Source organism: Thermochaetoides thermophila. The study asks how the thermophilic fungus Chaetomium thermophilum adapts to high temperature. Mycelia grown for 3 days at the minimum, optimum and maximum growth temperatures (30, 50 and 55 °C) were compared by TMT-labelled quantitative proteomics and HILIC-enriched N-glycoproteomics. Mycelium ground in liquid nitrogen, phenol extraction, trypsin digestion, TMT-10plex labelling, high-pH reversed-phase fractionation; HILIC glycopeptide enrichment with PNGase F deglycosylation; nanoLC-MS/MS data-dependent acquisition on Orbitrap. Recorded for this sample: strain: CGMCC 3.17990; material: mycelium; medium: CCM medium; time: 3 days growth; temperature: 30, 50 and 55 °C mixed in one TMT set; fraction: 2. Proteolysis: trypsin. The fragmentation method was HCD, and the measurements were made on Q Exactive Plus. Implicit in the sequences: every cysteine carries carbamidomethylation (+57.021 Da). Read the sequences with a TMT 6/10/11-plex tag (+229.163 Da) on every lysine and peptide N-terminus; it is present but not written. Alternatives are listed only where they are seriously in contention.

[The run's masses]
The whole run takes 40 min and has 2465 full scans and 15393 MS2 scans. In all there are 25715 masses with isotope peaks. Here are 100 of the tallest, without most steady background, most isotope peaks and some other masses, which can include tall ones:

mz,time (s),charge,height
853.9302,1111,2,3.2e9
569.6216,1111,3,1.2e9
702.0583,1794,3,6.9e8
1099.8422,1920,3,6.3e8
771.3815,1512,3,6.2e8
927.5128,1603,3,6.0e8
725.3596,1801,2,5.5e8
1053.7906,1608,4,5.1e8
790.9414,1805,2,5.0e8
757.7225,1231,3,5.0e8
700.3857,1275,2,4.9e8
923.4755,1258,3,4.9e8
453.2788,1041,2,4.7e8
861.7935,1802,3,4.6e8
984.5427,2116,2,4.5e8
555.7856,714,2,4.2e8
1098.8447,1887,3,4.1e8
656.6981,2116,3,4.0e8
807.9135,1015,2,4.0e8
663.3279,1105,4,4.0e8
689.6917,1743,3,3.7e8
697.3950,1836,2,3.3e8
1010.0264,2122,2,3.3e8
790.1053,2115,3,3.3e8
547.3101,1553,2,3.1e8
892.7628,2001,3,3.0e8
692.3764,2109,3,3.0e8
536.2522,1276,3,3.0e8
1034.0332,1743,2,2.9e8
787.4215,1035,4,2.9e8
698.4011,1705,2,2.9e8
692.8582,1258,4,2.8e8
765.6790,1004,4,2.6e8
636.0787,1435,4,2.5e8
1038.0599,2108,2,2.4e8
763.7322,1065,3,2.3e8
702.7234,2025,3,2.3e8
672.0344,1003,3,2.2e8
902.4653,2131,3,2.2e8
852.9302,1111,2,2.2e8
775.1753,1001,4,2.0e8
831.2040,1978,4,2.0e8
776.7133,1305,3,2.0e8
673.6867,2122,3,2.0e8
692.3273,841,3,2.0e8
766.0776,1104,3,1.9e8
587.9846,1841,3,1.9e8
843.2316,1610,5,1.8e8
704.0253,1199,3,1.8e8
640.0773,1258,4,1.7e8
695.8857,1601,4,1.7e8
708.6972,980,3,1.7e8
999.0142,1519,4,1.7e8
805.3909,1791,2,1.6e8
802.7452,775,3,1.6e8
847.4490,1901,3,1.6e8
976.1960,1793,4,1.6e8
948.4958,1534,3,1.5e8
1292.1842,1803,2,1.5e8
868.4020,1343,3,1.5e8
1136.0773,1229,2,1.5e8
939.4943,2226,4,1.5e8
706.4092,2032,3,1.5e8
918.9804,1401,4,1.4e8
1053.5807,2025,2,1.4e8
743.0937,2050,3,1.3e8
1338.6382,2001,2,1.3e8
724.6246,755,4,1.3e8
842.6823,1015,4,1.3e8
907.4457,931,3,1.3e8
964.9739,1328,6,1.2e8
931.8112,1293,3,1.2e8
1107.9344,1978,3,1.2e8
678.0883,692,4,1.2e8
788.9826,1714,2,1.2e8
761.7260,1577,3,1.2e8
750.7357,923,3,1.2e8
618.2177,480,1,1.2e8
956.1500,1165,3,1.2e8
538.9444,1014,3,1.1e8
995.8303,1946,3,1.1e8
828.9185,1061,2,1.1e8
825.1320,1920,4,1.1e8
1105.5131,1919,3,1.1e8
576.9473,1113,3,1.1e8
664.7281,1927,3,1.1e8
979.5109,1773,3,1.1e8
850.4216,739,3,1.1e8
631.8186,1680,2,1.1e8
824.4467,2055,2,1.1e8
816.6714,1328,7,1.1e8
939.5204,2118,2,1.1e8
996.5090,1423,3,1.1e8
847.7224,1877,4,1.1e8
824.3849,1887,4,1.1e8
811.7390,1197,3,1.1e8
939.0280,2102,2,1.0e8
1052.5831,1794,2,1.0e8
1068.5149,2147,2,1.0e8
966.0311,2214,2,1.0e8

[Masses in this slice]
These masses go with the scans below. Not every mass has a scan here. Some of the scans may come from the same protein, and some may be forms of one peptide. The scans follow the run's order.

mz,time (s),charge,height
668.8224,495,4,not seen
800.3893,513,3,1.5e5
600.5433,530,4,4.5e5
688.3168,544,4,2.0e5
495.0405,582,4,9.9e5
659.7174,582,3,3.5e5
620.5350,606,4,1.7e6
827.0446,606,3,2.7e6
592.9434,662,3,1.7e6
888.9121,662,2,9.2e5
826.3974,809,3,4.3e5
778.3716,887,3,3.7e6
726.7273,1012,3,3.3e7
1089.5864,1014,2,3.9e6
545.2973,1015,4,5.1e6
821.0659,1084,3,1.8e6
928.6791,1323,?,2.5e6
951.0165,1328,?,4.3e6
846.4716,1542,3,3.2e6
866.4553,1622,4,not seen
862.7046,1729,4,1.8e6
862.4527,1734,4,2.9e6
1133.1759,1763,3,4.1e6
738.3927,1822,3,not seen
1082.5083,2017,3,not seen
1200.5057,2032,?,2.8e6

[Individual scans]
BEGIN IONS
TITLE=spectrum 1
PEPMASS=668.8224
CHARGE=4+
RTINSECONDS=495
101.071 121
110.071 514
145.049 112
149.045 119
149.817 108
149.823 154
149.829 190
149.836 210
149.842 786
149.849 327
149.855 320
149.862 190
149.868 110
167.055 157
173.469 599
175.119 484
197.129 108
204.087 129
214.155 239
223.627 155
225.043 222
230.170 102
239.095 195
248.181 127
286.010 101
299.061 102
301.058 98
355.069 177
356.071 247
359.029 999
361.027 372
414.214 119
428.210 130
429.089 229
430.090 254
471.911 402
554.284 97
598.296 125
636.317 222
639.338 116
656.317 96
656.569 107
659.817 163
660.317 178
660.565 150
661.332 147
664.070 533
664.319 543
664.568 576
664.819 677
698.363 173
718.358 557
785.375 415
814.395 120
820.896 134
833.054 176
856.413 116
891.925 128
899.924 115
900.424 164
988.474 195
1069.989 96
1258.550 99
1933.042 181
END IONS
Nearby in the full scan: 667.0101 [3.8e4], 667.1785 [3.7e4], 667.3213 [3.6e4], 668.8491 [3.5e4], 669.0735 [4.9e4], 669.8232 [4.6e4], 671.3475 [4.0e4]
Annotated peaks:
ion	m/z
y1	175.119
y3++	223.627
y13+++	471.911
b5	661.332
b6	718.358
b7++	428.210
b11	1258.550
b15++	856.413
b16++	899.924
b23+++	833.054
y13-H2O++	698.363
y17-NH3++	900.424
precursor-H2O++++	664.070
precursor-NH3++++	664.319
immonium H	110.071
intact tag	230.170
precursor-NH3++++ iso1	664.568
precursor-NH3++++ iso2	664.819
Top hit: ESSAGGHSSNN[Deamidated]SRPISPSAGDRDR isolated at M+1 [20%]; or ESSAGGHSSN[Deamidated]NSRPISPSAGDRDR isolated at M+1 [20%]

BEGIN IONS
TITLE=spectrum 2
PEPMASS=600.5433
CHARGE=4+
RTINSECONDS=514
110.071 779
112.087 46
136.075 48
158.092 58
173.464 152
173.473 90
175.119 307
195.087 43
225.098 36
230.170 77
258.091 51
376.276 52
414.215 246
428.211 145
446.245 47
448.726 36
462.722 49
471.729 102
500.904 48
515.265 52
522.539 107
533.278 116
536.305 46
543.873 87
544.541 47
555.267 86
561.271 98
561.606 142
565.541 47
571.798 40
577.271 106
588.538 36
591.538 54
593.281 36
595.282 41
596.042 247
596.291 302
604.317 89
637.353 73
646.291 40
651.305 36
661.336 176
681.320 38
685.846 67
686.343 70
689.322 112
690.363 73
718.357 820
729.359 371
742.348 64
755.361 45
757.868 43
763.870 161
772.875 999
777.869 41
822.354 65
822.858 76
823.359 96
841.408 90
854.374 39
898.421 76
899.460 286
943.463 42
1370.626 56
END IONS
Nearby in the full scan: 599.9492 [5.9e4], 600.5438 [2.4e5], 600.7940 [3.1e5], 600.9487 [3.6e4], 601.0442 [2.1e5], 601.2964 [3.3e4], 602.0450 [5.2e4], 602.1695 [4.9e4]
Annotated peaks:
ion	m/z
y1	175.119
y7	689.322
y9	899.460
y11++	571.798
y13++	685.846
y14++	729.359
y15++	772.875
y16++	841.408
y16+++	561.271
y18++	898.421
b2	446.245
b3	533.278
b4	604.317
b5	661.336
b6	718.357
b7++	428.211
b8++	471.729
b13+++	500.904
b21+++	742.348
y1-NH3	158.092
y15-H2O++	763.870
b3-H2O	515.265
b8-H2O++	462.722
a6	690.363
precursor-H2O++++	596.042
precursor-NH3++++	596.291
internal GH	195.087
internal HS	225.098
immonium H	110.071
immonium R-NH3	112.087
intact tag	230.170
y16+++ iso1	561.606
y13++ iso1	686.343
Top hit: ESSAGGHSSNNSRPISPSAGDR [99%]

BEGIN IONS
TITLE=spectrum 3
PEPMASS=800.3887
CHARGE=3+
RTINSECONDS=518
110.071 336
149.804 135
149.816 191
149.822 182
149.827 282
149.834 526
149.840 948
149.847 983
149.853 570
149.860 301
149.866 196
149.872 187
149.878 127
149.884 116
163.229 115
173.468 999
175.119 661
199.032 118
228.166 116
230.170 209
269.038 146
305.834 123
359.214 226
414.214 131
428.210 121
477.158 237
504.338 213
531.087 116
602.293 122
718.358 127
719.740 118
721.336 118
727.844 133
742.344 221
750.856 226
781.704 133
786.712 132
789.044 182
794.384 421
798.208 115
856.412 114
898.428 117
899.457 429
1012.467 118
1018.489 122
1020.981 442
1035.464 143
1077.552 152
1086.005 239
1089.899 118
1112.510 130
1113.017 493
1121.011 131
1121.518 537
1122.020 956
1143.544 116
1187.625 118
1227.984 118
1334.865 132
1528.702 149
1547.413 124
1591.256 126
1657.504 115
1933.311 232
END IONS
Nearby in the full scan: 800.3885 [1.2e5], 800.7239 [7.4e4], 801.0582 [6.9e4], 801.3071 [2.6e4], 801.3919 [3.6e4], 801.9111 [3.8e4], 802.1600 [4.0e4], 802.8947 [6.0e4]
The same neutral mass as scan 2, at another charge and at about the same time. The peaks in common include scan 2's b6, b7++, y1, y9 and y18++.
Annotated peaks:
ion	m/z
y1	175.119
y6	602.293
y9	899.457
y18++	898.428
y21++	1020.981
b1	359.214
b6	718.358
b7++	428.210
b10	1143.544
b13++	750.856
b21++	1113.017
y21-NH3++	1012.467
b13-NH3++	742.344
b19-NH3++	1018.489
precursor-H2O+++	794.384
immonium H	110.071
intact tag	230.170
Top hit: ESSAGGHSSNNSRPISPSAGDR [90%]

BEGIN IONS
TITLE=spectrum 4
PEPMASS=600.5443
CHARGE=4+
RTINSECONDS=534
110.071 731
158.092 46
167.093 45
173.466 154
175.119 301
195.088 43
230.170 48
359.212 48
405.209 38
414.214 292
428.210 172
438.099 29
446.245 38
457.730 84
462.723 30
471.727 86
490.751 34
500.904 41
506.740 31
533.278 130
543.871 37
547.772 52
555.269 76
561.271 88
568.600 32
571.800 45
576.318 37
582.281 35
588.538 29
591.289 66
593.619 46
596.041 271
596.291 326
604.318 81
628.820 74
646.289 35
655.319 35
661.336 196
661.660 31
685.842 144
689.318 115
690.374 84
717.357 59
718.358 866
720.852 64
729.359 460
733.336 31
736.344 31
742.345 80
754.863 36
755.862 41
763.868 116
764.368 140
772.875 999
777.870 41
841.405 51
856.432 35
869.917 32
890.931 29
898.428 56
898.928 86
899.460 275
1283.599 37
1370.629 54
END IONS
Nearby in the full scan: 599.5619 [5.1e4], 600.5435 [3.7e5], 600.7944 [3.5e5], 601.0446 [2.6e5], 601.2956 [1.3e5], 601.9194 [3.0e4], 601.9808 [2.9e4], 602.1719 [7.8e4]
The same neutral mass as scan 3, in a different charge state and at about the same time. Shared peaks include that scan's b1, b6, b7++, y1, y9 and y18++.
Annotated peaks:
ion	m/z
y1	175.119
y7	689.318
y9	899.460
y11++	571.800
y12++	628.820
y13++	685.842
y14++	729.359
y15++	772.875
y16++	841.405
y16+++	561.271
y17++	869.917
y18++	898.428
b1	359.212
b2	446.245
b3	533.278
b4	604.318
b5	661.336
b6	718.358
b7++	428.210
b8++	471.727
b13+++	500.904
b21+++	742.345
y1-NH3	158.092
y14-NH3++	720.852
y15-H2O++	763.868
y15-NH3++	764.368
b8-H2O++	462.723
b16-NH3++	890.931
a4	576.318
precursor-H2O++++	596.041
precursor-NH3++++	596.291
internal GH-CO	167.093
internal GH	195.088
immonium H	110.071
intact tag	230.170
y18++ iso1	898.928
Top hit: ESSAGGHSSNNSRPISPSAGDR [99%]

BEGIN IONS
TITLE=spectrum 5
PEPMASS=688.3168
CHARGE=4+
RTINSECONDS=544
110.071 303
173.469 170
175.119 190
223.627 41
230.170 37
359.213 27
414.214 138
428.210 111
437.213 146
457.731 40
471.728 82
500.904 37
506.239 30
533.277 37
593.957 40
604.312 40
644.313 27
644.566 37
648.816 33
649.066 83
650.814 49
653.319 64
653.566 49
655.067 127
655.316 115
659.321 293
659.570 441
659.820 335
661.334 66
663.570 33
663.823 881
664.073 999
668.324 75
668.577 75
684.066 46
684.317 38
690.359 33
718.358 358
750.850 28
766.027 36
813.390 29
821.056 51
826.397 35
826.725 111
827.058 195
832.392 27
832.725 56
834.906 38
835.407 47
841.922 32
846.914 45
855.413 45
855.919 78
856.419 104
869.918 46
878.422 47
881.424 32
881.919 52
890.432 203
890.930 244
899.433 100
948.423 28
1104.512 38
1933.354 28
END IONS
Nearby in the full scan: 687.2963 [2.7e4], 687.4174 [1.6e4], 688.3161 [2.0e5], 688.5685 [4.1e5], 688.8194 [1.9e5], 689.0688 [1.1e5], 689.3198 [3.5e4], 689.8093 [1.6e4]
Relative to scan 4, the neutral mass is about 351.09 Da heavier. The peaks in common include that scan's b3, b4, b5, b6, b7++, b8++, b13+++ and y1. Shifted by that mass, divided by the ion's charge: that scan's y15++ to 948.423 (y17++ here).
Annotated peaks:
ion	m/z
y1	175.119
y3++	223.627
y8++	437.213
y17++	948.423
b1	359.213
b3	533.277
b4	604.312
b5	661.334
b6	718.358
b7	855.413
b7++	428.210
b8++	471.728
b13++	750.850
b13+++	500.904
b15++	855.919
y17-H3PO4++	899.433
b9-H2O++	506.239
b15-H2O++	846.914
b16-H3PO4++	890.432
a6	690.359
precursor-H3PO4++++	663.823
precursor-NH3++++	684.066
immonium H	110.071
intact tag	230.170
precursor-H3PO4++++ iso1	664.073
precursor-NH3++++ iso1	684.317
b15++ iso1	856.419
b16-H3PO4++ iso1	890.930
Top hit: ESSAGGHSSNNSRPIS[Phospho]PSAGDRDR [55%]; or ESSAGGHSS[Phospho]NNSRPISPSAGDRDR [25%]; or ESSAGGHSSNNS[Phospho]RPISPSAGDRDR [5%]
The site of the modification is ambiguous.

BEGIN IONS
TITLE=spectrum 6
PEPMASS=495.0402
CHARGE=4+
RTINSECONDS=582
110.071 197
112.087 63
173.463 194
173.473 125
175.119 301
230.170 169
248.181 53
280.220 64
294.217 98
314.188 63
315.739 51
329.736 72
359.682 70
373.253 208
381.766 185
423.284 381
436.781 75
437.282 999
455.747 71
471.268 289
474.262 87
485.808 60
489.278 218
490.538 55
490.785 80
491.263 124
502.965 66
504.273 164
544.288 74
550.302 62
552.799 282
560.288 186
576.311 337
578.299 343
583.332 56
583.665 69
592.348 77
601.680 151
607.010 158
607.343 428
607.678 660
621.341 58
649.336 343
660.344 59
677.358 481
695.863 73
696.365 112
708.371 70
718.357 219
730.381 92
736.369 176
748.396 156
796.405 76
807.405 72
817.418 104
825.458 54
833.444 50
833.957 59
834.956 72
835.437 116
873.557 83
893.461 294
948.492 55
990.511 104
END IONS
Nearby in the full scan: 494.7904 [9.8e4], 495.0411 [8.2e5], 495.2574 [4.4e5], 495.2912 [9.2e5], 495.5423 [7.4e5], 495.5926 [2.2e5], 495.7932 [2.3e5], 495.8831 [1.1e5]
Annotated peaks:
ion	m/z
y1	175.119
y4	471.268
y5++	314.188
y8++	455.747
y9++	504.273
y10++	552.799
y12++	660.344
y13++	695.863
b1++	294.217
b2++	329.736
b3++	373.253
b4	873.557
b4++	437.282
b5++	485.808
b10+++	502.965
b13+++	601.680
y7-NH3	796.405
y8-NH3	893.461
y9-NH3	990.511
y10-NH3++	544.288
precursor-H2O++++	490.538
precursor-NH3++++	490.785
immonium R-NH3	112.087
intact tag	230.170
y13++ iso1	696.365
Top hit: KASQPPPGERPAQR [99%]

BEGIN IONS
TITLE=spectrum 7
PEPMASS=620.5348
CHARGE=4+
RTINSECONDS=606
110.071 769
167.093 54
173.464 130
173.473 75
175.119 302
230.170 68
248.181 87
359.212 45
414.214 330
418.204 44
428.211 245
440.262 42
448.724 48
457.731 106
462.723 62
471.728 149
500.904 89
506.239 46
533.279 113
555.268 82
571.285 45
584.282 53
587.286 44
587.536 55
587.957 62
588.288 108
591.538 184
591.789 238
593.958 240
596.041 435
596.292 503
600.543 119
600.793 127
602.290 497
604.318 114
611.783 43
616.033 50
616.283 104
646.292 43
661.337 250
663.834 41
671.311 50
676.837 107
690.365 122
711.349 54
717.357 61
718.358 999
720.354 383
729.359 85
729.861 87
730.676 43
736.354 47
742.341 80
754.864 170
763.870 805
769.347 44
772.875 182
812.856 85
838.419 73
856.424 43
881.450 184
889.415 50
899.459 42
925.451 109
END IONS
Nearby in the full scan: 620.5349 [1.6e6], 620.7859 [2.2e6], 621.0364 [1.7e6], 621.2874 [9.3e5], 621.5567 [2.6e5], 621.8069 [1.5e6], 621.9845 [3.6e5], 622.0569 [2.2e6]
Compared with scan 4, the neutral mass is about 79.96 Da heavier. Recurring here: scan 4's b3, b4, b5, b6, b7++, b8++, b13+++ and y1. Moved by the same mass, divided by the ion's charge: scan 4's y11++ to 611.783, y14++ to 769.347, y15++ to 812.856.
Annotated peaks:
ion	m/z
y1	175.119
y4	418.204
y6	602.290
y11++	611.783
y14++	769.347
y15++	812.856
b1	359.212
b3	533.279
b4	604.318
b5	661.337
b6	718.358
b7++	428.211
b8++	471.728
b13+++	500.904
y6-H2O	584.282
y7-H3PO4	671.311
y9-H3PO4	881.450
y13-H3PO4++	676.837
y14-H3PO4++	720.354
y15-H3PO4++	763.870
y18-H3PO4++	889.415
b8-H2O++	462.723
b9-H2O++	506.239
b13-NH3++	742.341
a6	690.365
precursor-H3PO4++++	596.041
precursor-H2O++++	616.033
precursor-NH3++++	616.283
immonium H	110.071
intact tag	230.170
precursor-H3PO4++++ iso1	596.292
Top hit: ESSAGGHSSNNSRPIS[Phospho]PSAGDR [90%]; or ESSAGGHSSNNS[Phospho]RPISPSAGDR [5%]
The site of the modification is ambiguous.

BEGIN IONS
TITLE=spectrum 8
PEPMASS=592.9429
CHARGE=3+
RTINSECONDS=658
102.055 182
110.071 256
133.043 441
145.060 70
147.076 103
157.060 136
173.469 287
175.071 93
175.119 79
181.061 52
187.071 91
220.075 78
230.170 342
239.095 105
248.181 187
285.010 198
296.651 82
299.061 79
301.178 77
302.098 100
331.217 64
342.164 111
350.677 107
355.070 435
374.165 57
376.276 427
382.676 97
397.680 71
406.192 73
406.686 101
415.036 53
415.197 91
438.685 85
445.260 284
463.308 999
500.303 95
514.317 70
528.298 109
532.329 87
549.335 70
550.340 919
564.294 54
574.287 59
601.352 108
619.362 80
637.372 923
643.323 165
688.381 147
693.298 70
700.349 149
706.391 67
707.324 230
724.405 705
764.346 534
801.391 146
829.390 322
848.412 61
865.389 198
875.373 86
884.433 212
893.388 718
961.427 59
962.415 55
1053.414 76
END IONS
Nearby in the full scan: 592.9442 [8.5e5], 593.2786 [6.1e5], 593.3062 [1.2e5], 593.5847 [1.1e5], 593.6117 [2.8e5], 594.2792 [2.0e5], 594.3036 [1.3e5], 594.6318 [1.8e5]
Annotated peaks:
ion	m/z
y1	376.276
y2	463.308
y3	550.340
y4	637.372
y5	724.405
y6	884.433
b1	331.217
b2	445.260
b4	707.324
b5	764.346
b6	893.388
b7	1053.414
y3-H2O	532.329
y4-H2O	619.362
y5-H2O	706.391
b3-CH4SO	528.298
b3-H2O	574.287
b4-CH4SO	643.323
b5-CH4SO	700.349
b6-CH4SO	829.390
b6-H2O	875.373
a6	865.389
internal SS-CO	147.076
internal SS-H2O	157.060
internal SS	175.071
internal GE	187.071
internal N[Deamidated]GE	302.098
immonium E	102.055
immonium C(cam)	133.043
intact tag	230.170
Top hit: TNM[Oxidation]N[Deamidated]GECSSSSK [99%]

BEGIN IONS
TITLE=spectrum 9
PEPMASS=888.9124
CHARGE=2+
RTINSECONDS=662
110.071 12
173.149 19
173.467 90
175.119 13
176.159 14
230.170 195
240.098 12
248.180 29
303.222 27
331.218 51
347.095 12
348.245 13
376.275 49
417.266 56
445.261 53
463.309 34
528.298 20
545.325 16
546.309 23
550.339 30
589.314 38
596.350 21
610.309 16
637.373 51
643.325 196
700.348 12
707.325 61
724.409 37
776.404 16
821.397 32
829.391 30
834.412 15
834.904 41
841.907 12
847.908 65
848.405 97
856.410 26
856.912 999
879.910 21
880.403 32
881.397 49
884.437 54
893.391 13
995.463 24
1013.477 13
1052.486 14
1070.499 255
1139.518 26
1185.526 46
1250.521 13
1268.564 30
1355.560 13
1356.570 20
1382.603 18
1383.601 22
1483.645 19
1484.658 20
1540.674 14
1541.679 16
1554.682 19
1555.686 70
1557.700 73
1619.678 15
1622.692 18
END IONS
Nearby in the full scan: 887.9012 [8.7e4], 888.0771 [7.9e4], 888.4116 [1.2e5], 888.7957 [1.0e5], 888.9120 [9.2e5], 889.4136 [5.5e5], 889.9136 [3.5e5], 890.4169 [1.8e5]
The same neutral mass as scan 8, at another charge and at about the same time. Shared peaks include that scan's b4, b6, y1, y2, y3, y4, y5 and y6.
Annotated peaks:
ion	m/z
y1	376.275
y2	463.309
y3	550.339
y4	637.373
y5	724.409
y6	884.437
y7	1013.477
y8	1070.499
y9	1185.526
b1	331.218
b2	445.261
b4	707.325
b6	893.391
y7-H2O	995.463
y8-H2O	1052.486
y10-CH4SO	1268.564
y11-CH4SO	1382.603
b3-CH4SO	528.298
b4-CH4SO	643.325
b5-CH4SO	700.348
b6-CH4SO	829.391
b10-CH4SO	1250.521
a1	303.222
a2	417.266
precursor-CH4SO++	856.912
precursor-H2O++	879.910
precursor-NH3++	880.403
intact tag	230.170
y11-CH4SO iso1	1383.601
Top hit: TNM[Oxidation]N[Deamidated]GECSSSSK [99%]

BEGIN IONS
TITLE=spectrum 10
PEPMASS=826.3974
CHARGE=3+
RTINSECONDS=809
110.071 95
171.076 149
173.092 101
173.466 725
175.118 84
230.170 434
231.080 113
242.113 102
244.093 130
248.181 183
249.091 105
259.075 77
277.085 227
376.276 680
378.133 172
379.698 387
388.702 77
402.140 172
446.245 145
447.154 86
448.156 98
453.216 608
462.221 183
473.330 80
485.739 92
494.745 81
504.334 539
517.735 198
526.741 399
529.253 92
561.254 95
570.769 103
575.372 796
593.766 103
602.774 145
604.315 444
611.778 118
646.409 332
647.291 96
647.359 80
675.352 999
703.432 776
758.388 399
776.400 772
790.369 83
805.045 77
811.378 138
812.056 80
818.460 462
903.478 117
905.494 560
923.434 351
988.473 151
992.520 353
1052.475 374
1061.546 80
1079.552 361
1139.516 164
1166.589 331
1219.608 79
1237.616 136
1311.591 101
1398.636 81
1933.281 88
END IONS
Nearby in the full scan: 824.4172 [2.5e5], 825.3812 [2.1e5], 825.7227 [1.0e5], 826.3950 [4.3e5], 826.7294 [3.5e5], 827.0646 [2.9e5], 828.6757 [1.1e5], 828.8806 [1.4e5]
Annotated peaks:
ion	m/z
y1	376.276
y2	504.334
y3	575.372
y4	646.409
y5	703.432
y6	818.460
y7	905.494
y8	992.520
y9	1079.552
y10	1166.589
y11	1237.616
b2	446.245
b4	604.315
b5	675.352
b6	776.400
b7	923.434
b8	1052.475
b9	1139.516
b11	1311.591
b12	1398.636
y9-H2O	1061.546
y11-H2O	1219.608
b6-H2O	758.388
b8-CH4SO	988.473
a5	647.359
internal AT	173.092
internal TM[Oxidation]-H2O	231.080
internal N[Deamidated]GA	244.093
internal TM[Oxidation]	249.091
internal M[Oxidation]E-H2O	259.075
internal M[Oxidation]E	277.085
internal TM[Oxidation]E	378.133
intact tag	230.170
Top hit: TDSAATM[Oxidation]ESTASSSSN[Deamidated]GAAQK [99%]

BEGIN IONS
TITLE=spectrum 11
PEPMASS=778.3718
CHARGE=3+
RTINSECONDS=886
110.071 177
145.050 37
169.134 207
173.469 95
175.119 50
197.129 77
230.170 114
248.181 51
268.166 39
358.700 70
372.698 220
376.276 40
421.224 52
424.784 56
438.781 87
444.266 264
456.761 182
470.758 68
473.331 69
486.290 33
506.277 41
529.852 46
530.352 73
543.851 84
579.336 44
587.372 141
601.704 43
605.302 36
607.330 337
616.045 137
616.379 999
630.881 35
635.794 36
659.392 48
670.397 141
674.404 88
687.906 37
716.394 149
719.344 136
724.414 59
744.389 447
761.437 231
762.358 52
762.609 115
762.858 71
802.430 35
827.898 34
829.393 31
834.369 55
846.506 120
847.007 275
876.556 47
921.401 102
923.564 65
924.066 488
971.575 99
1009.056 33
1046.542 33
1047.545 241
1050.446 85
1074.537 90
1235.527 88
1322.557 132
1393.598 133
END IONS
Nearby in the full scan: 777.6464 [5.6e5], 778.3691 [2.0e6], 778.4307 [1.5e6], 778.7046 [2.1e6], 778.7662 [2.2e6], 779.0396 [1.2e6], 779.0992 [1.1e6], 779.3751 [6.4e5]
Annotated peaks:
ion	m/z
y1	175.119
y5	605.302
y6	719.344
y7	834.369
y8	921.401
y9	1050.446
y11	1235.527
y12	1322.557
y13	1393.598
b2	444.266
b3	607.330
b4	744.389
b4++	372.698
b5++	421.224
b6++	470.758
b7++	506.277
a3	579.336
a4	716.394
internal PVA	268.166
immonium H	110.071
intact tag	230.170
Top hit: VDYHPVASGQESDNSSQQR [99%]

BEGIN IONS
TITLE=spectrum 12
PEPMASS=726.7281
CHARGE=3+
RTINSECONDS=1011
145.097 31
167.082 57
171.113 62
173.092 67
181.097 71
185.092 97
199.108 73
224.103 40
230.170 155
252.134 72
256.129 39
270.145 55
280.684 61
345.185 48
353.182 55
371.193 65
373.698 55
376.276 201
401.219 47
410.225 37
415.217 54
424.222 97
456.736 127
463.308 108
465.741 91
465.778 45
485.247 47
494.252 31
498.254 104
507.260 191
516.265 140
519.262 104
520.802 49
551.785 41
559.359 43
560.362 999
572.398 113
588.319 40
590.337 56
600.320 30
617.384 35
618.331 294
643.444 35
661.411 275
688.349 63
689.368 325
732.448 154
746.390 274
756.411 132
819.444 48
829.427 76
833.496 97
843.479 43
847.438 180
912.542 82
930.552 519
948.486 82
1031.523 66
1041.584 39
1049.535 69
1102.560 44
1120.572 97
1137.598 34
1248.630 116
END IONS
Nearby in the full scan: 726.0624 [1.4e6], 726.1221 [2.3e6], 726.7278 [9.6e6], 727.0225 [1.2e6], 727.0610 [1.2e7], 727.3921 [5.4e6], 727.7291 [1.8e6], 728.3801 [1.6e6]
Annotated peaks:
ion	m/z
y1	376.276
y2	463.308
y3	560.362
y3++	280.684
y4	661.411
y5	732.448
y6	833.496
y7	930.552
y7++	465.778
b3	519.262
b4	618.331
b5	689.368
b6	746.390
b7	847.438
b8	948.486
b9	1049.535
b10	1120.572
b11	1248.630
y7-H2O	912.542
y8-NH3	1041.584
y8-H2O++	520.802
b4-H2O	600.320
b7-H2O	829.427
b9-H2O	1031.523
b10-H2O	1102.560
a4	590.337
a7	819.444
internal TA-CO	145.097
internal PS-H2O	167.082
internal VA	171.113
internal TA	173.092
internal PT-H2O	181.097
internal PS	185.092
internal PT	199.108
internal PTA-H2O	252.134
internal PTA	270.145
internal PTAT	371.193
intact tag	230.170
Top hit: DSSVAGTTTAQPTATPSK [99%]

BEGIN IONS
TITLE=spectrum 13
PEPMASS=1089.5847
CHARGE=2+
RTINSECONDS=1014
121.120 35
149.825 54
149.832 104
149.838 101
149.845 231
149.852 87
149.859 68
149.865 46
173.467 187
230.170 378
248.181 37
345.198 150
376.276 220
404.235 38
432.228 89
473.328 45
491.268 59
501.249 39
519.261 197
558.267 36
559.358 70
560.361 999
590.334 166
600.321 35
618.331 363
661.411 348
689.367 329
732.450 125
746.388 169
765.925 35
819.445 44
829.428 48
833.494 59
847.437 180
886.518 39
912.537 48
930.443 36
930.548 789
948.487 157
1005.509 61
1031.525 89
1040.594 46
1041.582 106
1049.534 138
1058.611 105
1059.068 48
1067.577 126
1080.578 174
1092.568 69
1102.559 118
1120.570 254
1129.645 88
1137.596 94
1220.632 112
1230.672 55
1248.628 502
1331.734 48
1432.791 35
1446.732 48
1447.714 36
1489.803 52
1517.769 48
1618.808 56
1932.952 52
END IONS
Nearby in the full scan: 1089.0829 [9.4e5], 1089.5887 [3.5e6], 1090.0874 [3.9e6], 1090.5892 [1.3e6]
The same neutral mass as scan 12, in a different charge state and at about the same time. Recurring here: that scan's b10, b11, y1, y3, y4, y5, y6 and y7.
Annotated peaks:
ion	m/z
y1	376.276
y3	560.361
y4	661.411
y5	732.450
y6	833.494
y7	930.548
y8	1058.611
y9	1129.645
y11	1331.734
y12	1432.791
y13	1489.803
b1	345.198
b2	432.228
b3	519.261
b4	618.331
b5	689.367
b6	746.388
b7	847.437
b8	948.487
b9	1049.534
b10	1120.570
b11	1248.628
b13	1446.732
b14	1517.769
b15	1618.808
y7-H2O	912.537
y8-H2O	1040.594
y8-NH3	1041.582
b3-H2O	501.249
b4-H2O	600.321
b7-H2O	829.428
b9-H2O	1031.525
b10-H2O	1102.559
a2	404.235
a3	491.268
a4	590.334
a7	819.445
a10	1092.568
a11	1220.632
precursor-H2O++	1080.578
intact tag	230.170
Top hit: DSSVAGTTTAQPTATPSK [99%]

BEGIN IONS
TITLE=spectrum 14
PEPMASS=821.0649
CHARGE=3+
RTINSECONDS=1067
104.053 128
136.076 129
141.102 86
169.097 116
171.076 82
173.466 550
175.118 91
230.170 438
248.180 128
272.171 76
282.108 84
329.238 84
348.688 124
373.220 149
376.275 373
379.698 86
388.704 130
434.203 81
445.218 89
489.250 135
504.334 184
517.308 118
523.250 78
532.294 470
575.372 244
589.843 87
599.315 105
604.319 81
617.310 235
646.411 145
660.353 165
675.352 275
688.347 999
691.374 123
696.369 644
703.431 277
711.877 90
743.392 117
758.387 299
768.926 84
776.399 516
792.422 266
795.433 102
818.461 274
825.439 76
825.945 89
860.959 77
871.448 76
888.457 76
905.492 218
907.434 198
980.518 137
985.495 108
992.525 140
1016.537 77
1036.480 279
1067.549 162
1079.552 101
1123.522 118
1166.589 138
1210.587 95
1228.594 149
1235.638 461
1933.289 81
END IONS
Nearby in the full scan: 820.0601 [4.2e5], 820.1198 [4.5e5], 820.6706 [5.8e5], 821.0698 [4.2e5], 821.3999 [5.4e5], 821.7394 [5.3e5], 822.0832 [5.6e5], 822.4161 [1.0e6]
Against scan 10, this peptide measures about 16.00 Da lighter. The peaks in common include that scan's y3, y4, y5, y6, y7, y8, y9 and y10. Shifted by that mass: that scan's b7 to 907.434, b8 to 1036.480, b9 to 1123.522.
Annotated peaks:
ion	m/z
y1	376.275
y2	504.334
y3	575.372
y4	646.411
y5	703.431
y6	818.461
y7	905.492
y8	992.525
y9	1079.552
y10	1166.589
b4	604.319
b5	675.352
b6	776.399
b7	907.434
b8	1036.480
b9	1123.522
y7-NH3	888.457
b6-H2O	758.387
immonium M	104.053
intact tag	230.170
Top hit: TDSAATMESTASSSSN[Deamidated]GAAQK [99%]

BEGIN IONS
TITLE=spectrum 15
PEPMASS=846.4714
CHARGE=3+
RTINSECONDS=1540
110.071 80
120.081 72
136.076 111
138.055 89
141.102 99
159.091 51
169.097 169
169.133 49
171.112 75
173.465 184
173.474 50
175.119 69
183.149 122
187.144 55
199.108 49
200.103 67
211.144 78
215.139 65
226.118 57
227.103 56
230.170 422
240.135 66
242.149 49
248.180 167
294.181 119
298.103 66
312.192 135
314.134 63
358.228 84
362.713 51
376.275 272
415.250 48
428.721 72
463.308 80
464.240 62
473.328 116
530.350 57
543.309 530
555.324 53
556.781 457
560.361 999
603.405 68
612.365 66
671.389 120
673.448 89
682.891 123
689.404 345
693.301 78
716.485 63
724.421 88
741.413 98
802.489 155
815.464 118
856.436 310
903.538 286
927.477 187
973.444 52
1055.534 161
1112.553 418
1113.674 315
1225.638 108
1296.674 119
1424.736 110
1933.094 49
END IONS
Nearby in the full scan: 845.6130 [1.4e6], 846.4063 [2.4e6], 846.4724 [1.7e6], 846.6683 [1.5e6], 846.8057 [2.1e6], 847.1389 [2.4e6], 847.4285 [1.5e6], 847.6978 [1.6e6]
Annotated peaks:
ion	m/z
y1	376.275
y2	463.308
y3	560.361
y4	689.404
y5	802.489
y6	903.538
y8	1113.674
b1	358.228
b2	415.250
b3	543.309
b5	741.413
b6	856.436
b7	927.477
b8	1055.534
b9	1112.553
b10	1225.638
b11	1296.674
b12	1424.736
y4-H2O	671.389
y9-H2O++	612.365
internal GI	171.112
internal PI-CO	183.149
internal IT-CO	187.144
internal PT	199.108
internal AQ	200.103
internal PI	211.144
internal IT	215.139
internal QP	226.118
internal EP	227.103
internal GIA	242.149
internal PIT-H2O	294.181
internal PIT	312.192
internal PTD	314.134
intact tag	230.170
Top hit: QGQPTDAQGIAQPITIEPSK [99%]

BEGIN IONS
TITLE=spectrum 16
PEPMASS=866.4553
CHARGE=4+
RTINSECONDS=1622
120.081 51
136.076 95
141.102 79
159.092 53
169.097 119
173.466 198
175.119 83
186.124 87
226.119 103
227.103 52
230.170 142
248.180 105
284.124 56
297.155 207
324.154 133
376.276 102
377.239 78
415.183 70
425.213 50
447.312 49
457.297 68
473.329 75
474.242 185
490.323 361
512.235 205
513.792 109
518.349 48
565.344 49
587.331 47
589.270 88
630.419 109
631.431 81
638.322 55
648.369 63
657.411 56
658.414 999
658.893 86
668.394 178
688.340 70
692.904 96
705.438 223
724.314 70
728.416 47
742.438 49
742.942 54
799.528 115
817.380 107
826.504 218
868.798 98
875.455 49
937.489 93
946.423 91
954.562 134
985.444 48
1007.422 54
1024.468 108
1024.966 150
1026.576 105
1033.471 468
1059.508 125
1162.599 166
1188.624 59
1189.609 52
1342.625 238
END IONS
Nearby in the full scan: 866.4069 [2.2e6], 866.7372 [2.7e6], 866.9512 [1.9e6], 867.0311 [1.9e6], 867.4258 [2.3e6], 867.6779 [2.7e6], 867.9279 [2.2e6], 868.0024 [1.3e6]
Annotated peaks:
ion	m/z
y1	376.276
y7	1026.576
y7++	513.792
b4	728.416
b5	875.455
b8	1188.624
a3	587.331
intact tag	230.170
Top hit: EQQLM[Oxidation]LEAPPETSQPAQIEAPPQAQEK [60%]

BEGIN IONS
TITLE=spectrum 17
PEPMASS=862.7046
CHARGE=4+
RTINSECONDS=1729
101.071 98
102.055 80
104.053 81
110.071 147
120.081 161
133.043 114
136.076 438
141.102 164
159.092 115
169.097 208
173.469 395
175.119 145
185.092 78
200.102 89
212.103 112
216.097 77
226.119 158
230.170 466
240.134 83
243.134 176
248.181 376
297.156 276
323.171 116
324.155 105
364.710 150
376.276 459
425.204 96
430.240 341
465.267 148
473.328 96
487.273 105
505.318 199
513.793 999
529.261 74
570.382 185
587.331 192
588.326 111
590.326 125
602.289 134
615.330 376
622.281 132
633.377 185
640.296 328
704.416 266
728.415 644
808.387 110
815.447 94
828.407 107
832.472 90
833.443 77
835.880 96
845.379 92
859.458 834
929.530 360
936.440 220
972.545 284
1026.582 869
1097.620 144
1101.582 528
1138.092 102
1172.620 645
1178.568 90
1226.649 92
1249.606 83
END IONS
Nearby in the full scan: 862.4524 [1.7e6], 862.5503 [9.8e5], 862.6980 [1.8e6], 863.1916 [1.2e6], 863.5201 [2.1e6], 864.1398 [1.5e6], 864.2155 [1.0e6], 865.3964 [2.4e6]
Annotated peaks:
ion	m/z
y1	376.276
y2	505.318
y3	633.377
y4	704.416
y5	832.472
y6	929.530
y6++	465.267
y7	1026.582
y7++	513.793
y8	1097.620
y9	1226.649
y19++	1138.092
b2	487.273
b3	615.330
b4	728.415
b5	859.458
b6	972.545
b7	1101.582
b8	1172.620
y5-NH3	815.447
a3	587.331
internal AP-CO	141.102
internal AP	169.097
internal AQ	200.102
internal SQ	216.097
internal QP	226.119
internal LE	243.134
internal QPA	297.156
internal PPQ	323.171
internal PPE	324.155
internal PPET	425.204
internal PPETSQ	640.296
immonium Q	101.071
immonium E	102.055
immonium M	104.053
intact tag	230.170
Top hit: EQQLMLEAPPETSQPAQIEAPPQAQEK isolated at M+1 [98%]

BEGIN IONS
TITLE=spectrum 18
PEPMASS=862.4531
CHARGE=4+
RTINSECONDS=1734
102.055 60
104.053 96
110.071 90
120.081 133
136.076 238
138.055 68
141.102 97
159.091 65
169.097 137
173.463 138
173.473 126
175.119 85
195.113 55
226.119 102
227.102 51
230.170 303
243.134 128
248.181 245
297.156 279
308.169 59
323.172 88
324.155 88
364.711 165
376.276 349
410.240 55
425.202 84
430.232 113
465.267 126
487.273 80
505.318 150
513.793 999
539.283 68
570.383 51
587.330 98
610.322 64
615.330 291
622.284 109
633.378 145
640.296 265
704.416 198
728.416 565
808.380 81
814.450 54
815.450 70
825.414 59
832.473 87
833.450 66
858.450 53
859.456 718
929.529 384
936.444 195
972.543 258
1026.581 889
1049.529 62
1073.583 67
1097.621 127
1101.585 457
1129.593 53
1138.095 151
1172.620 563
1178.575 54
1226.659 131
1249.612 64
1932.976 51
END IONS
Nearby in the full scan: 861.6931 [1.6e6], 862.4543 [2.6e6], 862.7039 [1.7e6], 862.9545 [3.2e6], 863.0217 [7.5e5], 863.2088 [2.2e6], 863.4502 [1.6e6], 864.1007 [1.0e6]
Annotated peaks:
ion	m/z
y1	376.276
y2	505.318
y3	633.378
y4	704.416
y5	832.473
y6	929.529
y6++	465.267
y7	1026.581
y7++	513.793
y8	1097.621
y9	1226.659
y19++	1138.095
b2	487.273
b3	615.330
b4	728.416
b5	859.456
b6	972.543
b7	1101.585
b8	1172.620
y5-NH3	815.450
a7	1073.583
internal AP-CO	141.102
internal AP	169.097
internal PP	195.113
internal QP	226.119
internal PE	227.102
internal LE	243.134
internal QPA	297.156
internal PPQ	323.172
internal PPE	324.155
internal PAQI	410.240
internal PPET	425.202
internal PAQIE	539.283
internal PAQIEA	610.322
internal PPETSQ	640.296
immonium E	102.055
immonium M	104.053
intact tag	230.170
Top hit: EQQLMLEAPPETSQPAQIEAPPQAQEK [99%]

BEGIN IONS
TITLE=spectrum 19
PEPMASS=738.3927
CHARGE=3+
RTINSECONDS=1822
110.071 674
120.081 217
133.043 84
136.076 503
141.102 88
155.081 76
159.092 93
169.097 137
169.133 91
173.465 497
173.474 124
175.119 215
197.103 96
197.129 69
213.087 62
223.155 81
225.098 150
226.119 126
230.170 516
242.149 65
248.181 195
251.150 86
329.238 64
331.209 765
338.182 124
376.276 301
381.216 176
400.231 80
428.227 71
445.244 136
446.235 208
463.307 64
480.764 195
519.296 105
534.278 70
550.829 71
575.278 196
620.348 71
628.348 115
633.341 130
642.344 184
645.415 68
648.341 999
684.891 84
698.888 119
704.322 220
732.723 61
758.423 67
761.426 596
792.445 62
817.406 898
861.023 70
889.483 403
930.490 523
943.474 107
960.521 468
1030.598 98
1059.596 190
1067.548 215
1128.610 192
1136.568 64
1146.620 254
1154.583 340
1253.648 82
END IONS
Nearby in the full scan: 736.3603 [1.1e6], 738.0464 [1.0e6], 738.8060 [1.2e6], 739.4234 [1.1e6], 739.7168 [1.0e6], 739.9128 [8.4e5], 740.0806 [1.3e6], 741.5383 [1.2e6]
Annotated peaks:
ion	m/z
y1	175.119
y3	331.209
y4	446.235
y5	575.278
y6	704.322
y7	817.406
y8	930.490
y9	1067.548
y9++	534.278
y10	1154.583
y11	1253.648
b3	519.296
b4	648.341
b5	761.426
b6	889.483
b7	960.521
b8	1059.596
b9	1146.620
b10++	642.344
b11++	698.888
y4-H2O	428.227
y10-H2O	1136.568
b9-H2O	1128.610
b10-H2O++	633.341
a4	620.348
precursor-NH3+++	732.723
internal SH-CO	197.103
internal HI-CO	223.155
internal SH	225.098
internal IQ	242.149
internal HI	251.150
internal SHI	338.182
immonium H	110.071
intact tag	230.170
Top hit: STTEIQAVSHIIEEN[Deamidated]GVR [99%]

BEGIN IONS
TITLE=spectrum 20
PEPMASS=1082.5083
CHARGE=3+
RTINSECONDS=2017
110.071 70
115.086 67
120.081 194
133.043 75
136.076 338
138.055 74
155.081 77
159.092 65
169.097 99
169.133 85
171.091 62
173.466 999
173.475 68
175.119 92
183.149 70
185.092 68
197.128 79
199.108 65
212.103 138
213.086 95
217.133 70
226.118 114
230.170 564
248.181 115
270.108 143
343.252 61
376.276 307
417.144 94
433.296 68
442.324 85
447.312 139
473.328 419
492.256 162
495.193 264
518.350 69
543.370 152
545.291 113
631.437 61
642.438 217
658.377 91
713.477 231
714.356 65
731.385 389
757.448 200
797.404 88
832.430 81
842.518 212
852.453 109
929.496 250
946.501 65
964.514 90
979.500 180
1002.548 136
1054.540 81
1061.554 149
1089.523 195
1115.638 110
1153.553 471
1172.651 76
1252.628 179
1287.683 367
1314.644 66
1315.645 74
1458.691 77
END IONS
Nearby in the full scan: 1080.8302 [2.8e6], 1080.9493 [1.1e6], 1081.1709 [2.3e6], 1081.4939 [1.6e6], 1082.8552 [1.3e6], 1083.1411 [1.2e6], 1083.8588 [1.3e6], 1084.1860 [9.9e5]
Annotated peaks:
ion	m/z
y1	175.119
y4	492.256
y7	731.385
y8	832.430
y9	979.500
b1	343.252
b2	442.324
b3	543.370
b4	642.438
b5	713.477
b6	842.518
b7	1002.548
b8	1115.638
b9	1172.651
b10	1287.683
y7-NH3	714.356
internal AGP	226.118
internal GDP	270.108
internal PDGM[Oxidation]	417.144
immonium F	120.081
immonium C(cam)	133.043
immonium Y	136.076
intact tag	230.170
Top hit: LVTVAECLGDPDGM[Oxidation]YQVGN[Deamidated]FTPAAGPYR isolated at M+1 [45%]; or LVTVAECLGDPDGM[Oxidation]YQ[Deamidated]VGN[Deamidated]FTPAAGPYR [35%]; or LVTVAECLGDPDGM[Oxidation]YQ[Deamidated]VGNFTPAAGPYR isolated at M+1 [5%]
A deamidated peptide is hard to tell from a heavier isotope of the unmodified one.

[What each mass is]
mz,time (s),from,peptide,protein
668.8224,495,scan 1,ESSAGGHSSNN[Deamidated]SRPISPSAGDRDR isolated at M+1 (only a guess),"Putative GTP binding protein (G0RZ49), if the peptide is right"
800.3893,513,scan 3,ESSAGGHSSNNSRPISPSAGDR,Putative GTP binding protein (G0RZ49)
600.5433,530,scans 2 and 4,ESSAGGHSSNNSRPISPSAGDR,Putative GTP binding protein (G0RZ49)
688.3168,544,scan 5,ESSAGGHSSNNSRPIS[Phospho]PSAGDRDR (site uncertain),Putative GTP binding protein (G0RZ49)
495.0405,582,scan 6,KASQPPPGERPAQR,NIC96
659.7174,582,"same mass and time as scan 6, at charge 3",KASQPPPGERPAQR,NIC96
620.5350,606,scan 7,ESSAGGHSSNNSRPIS[Phospho]PSAGDR (site uncertain),Putative GTP binding protein (G0RZ49)
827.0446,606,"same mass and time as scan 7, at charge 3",ESSAGGHSSNNSRPIS[Phospho]PSAGDR (site uncertain),Putative GTP binding protein (G0RZ49)
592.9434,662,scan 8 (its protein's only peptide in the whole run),TNM[Oxidation]N[Deamidated]GECSSSSK,Lysine decarboxylase-like protein (G0S7I1) (rests on one peptide)
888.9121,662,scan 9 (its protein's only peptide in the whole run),TNM[Oxidation]N[Deamidated]GECSSSSK,Lysine decarboxylase-like protein (G0S7I1) (rests on one peptide)
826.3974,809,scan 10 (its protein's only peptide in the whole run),TDSAATM[Oxidation]ESTASSSSN[Deamidated]GAAQK,Deoxyuridine 5'-triphosphate nucleotidohydrolase (G0SF72) (rests on one peptide)
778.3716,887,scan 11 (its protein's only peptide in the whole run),VDYHPVASGQESDNSSQQR,Putative transcriptional regulatory protein (G0S5D2) (rests on one peptide)
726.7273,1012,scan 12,DSSVAGTTTAQPTATPSK,NIC96
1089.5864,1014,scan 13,DSSVAGTTTAQPTATPSK,NIC96
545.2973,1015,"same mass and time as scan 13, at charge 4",DSSVAGTTTAQPTATPSK,NIC96
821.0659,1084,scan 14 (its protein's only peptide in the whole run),TDSAATMESTASSSSN[Deamidated]GAAQK,Deoxyuridine 5'-triphosphate nucleotidohydrolase (G0SF72) (rests on one peptide)
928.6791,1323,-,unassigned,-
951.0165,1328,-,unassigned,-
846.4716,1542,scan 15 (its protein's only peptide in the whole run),QGQPTDAQGIAQPITIEPSK,Serine-threonine kinase receptor-associated protein (G0RZS7) (rests on one peptide)
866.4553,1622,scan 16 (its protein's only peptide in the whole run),EQQLM[Oxidation]LEAPPETSQPAQIEAPPQAQEK (uncertain),"Pre-mRNA-splicing factor CWC2 (G0S7S7), if the peptide is right (rests on one peptide)"
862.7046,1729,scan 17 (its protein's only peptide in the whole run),EQQLMLEAPPETSQPAQIEAPPQAQEK isolated at M+1,Pre-mRNA-splicing factor CWC2 (G0S7S7) (rests on one peptide)
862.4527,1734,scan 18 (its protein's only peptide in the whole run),EQQLMLEAPPETSQPAQIEAPPQAQEK,Pre-mRNA-splicing factor CWC2 (G0S7S7) (rests on one peptide)
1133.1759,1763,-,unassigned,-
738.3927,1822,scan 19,STTEIQAVSHIIEEN[Deamidated]GVR,Putative GTP binding protein (G0RZ49)
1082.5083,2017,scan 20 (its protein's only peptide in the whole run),LVTVAECLGDPDGM[Oxidation]YQVGN[Deamidated]FTPAAGPYR isolated at M+1 (uncertain),Deacetylase-like protein (G0S364) (rests on one peptide)
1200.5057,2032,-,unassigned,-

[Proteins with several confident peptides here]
- Scans 2, 3, 4, 5, 7 and 19: 3 peptides of Putative GTP binding protein (CTHT_0001700, G0RZ49, Chaetomium thermophilum). These scans cover residues 74-91 and 306-329 of its 343 residues. Scan 1 may belong here too.
- Scans 6, 12 and 13: 2 peptides of Nucleoporin NIC96 (NIC96, G0S024, Chaetomium thermophilum). These scans cover residues 304-321 and 333-346 of its 1112 residues.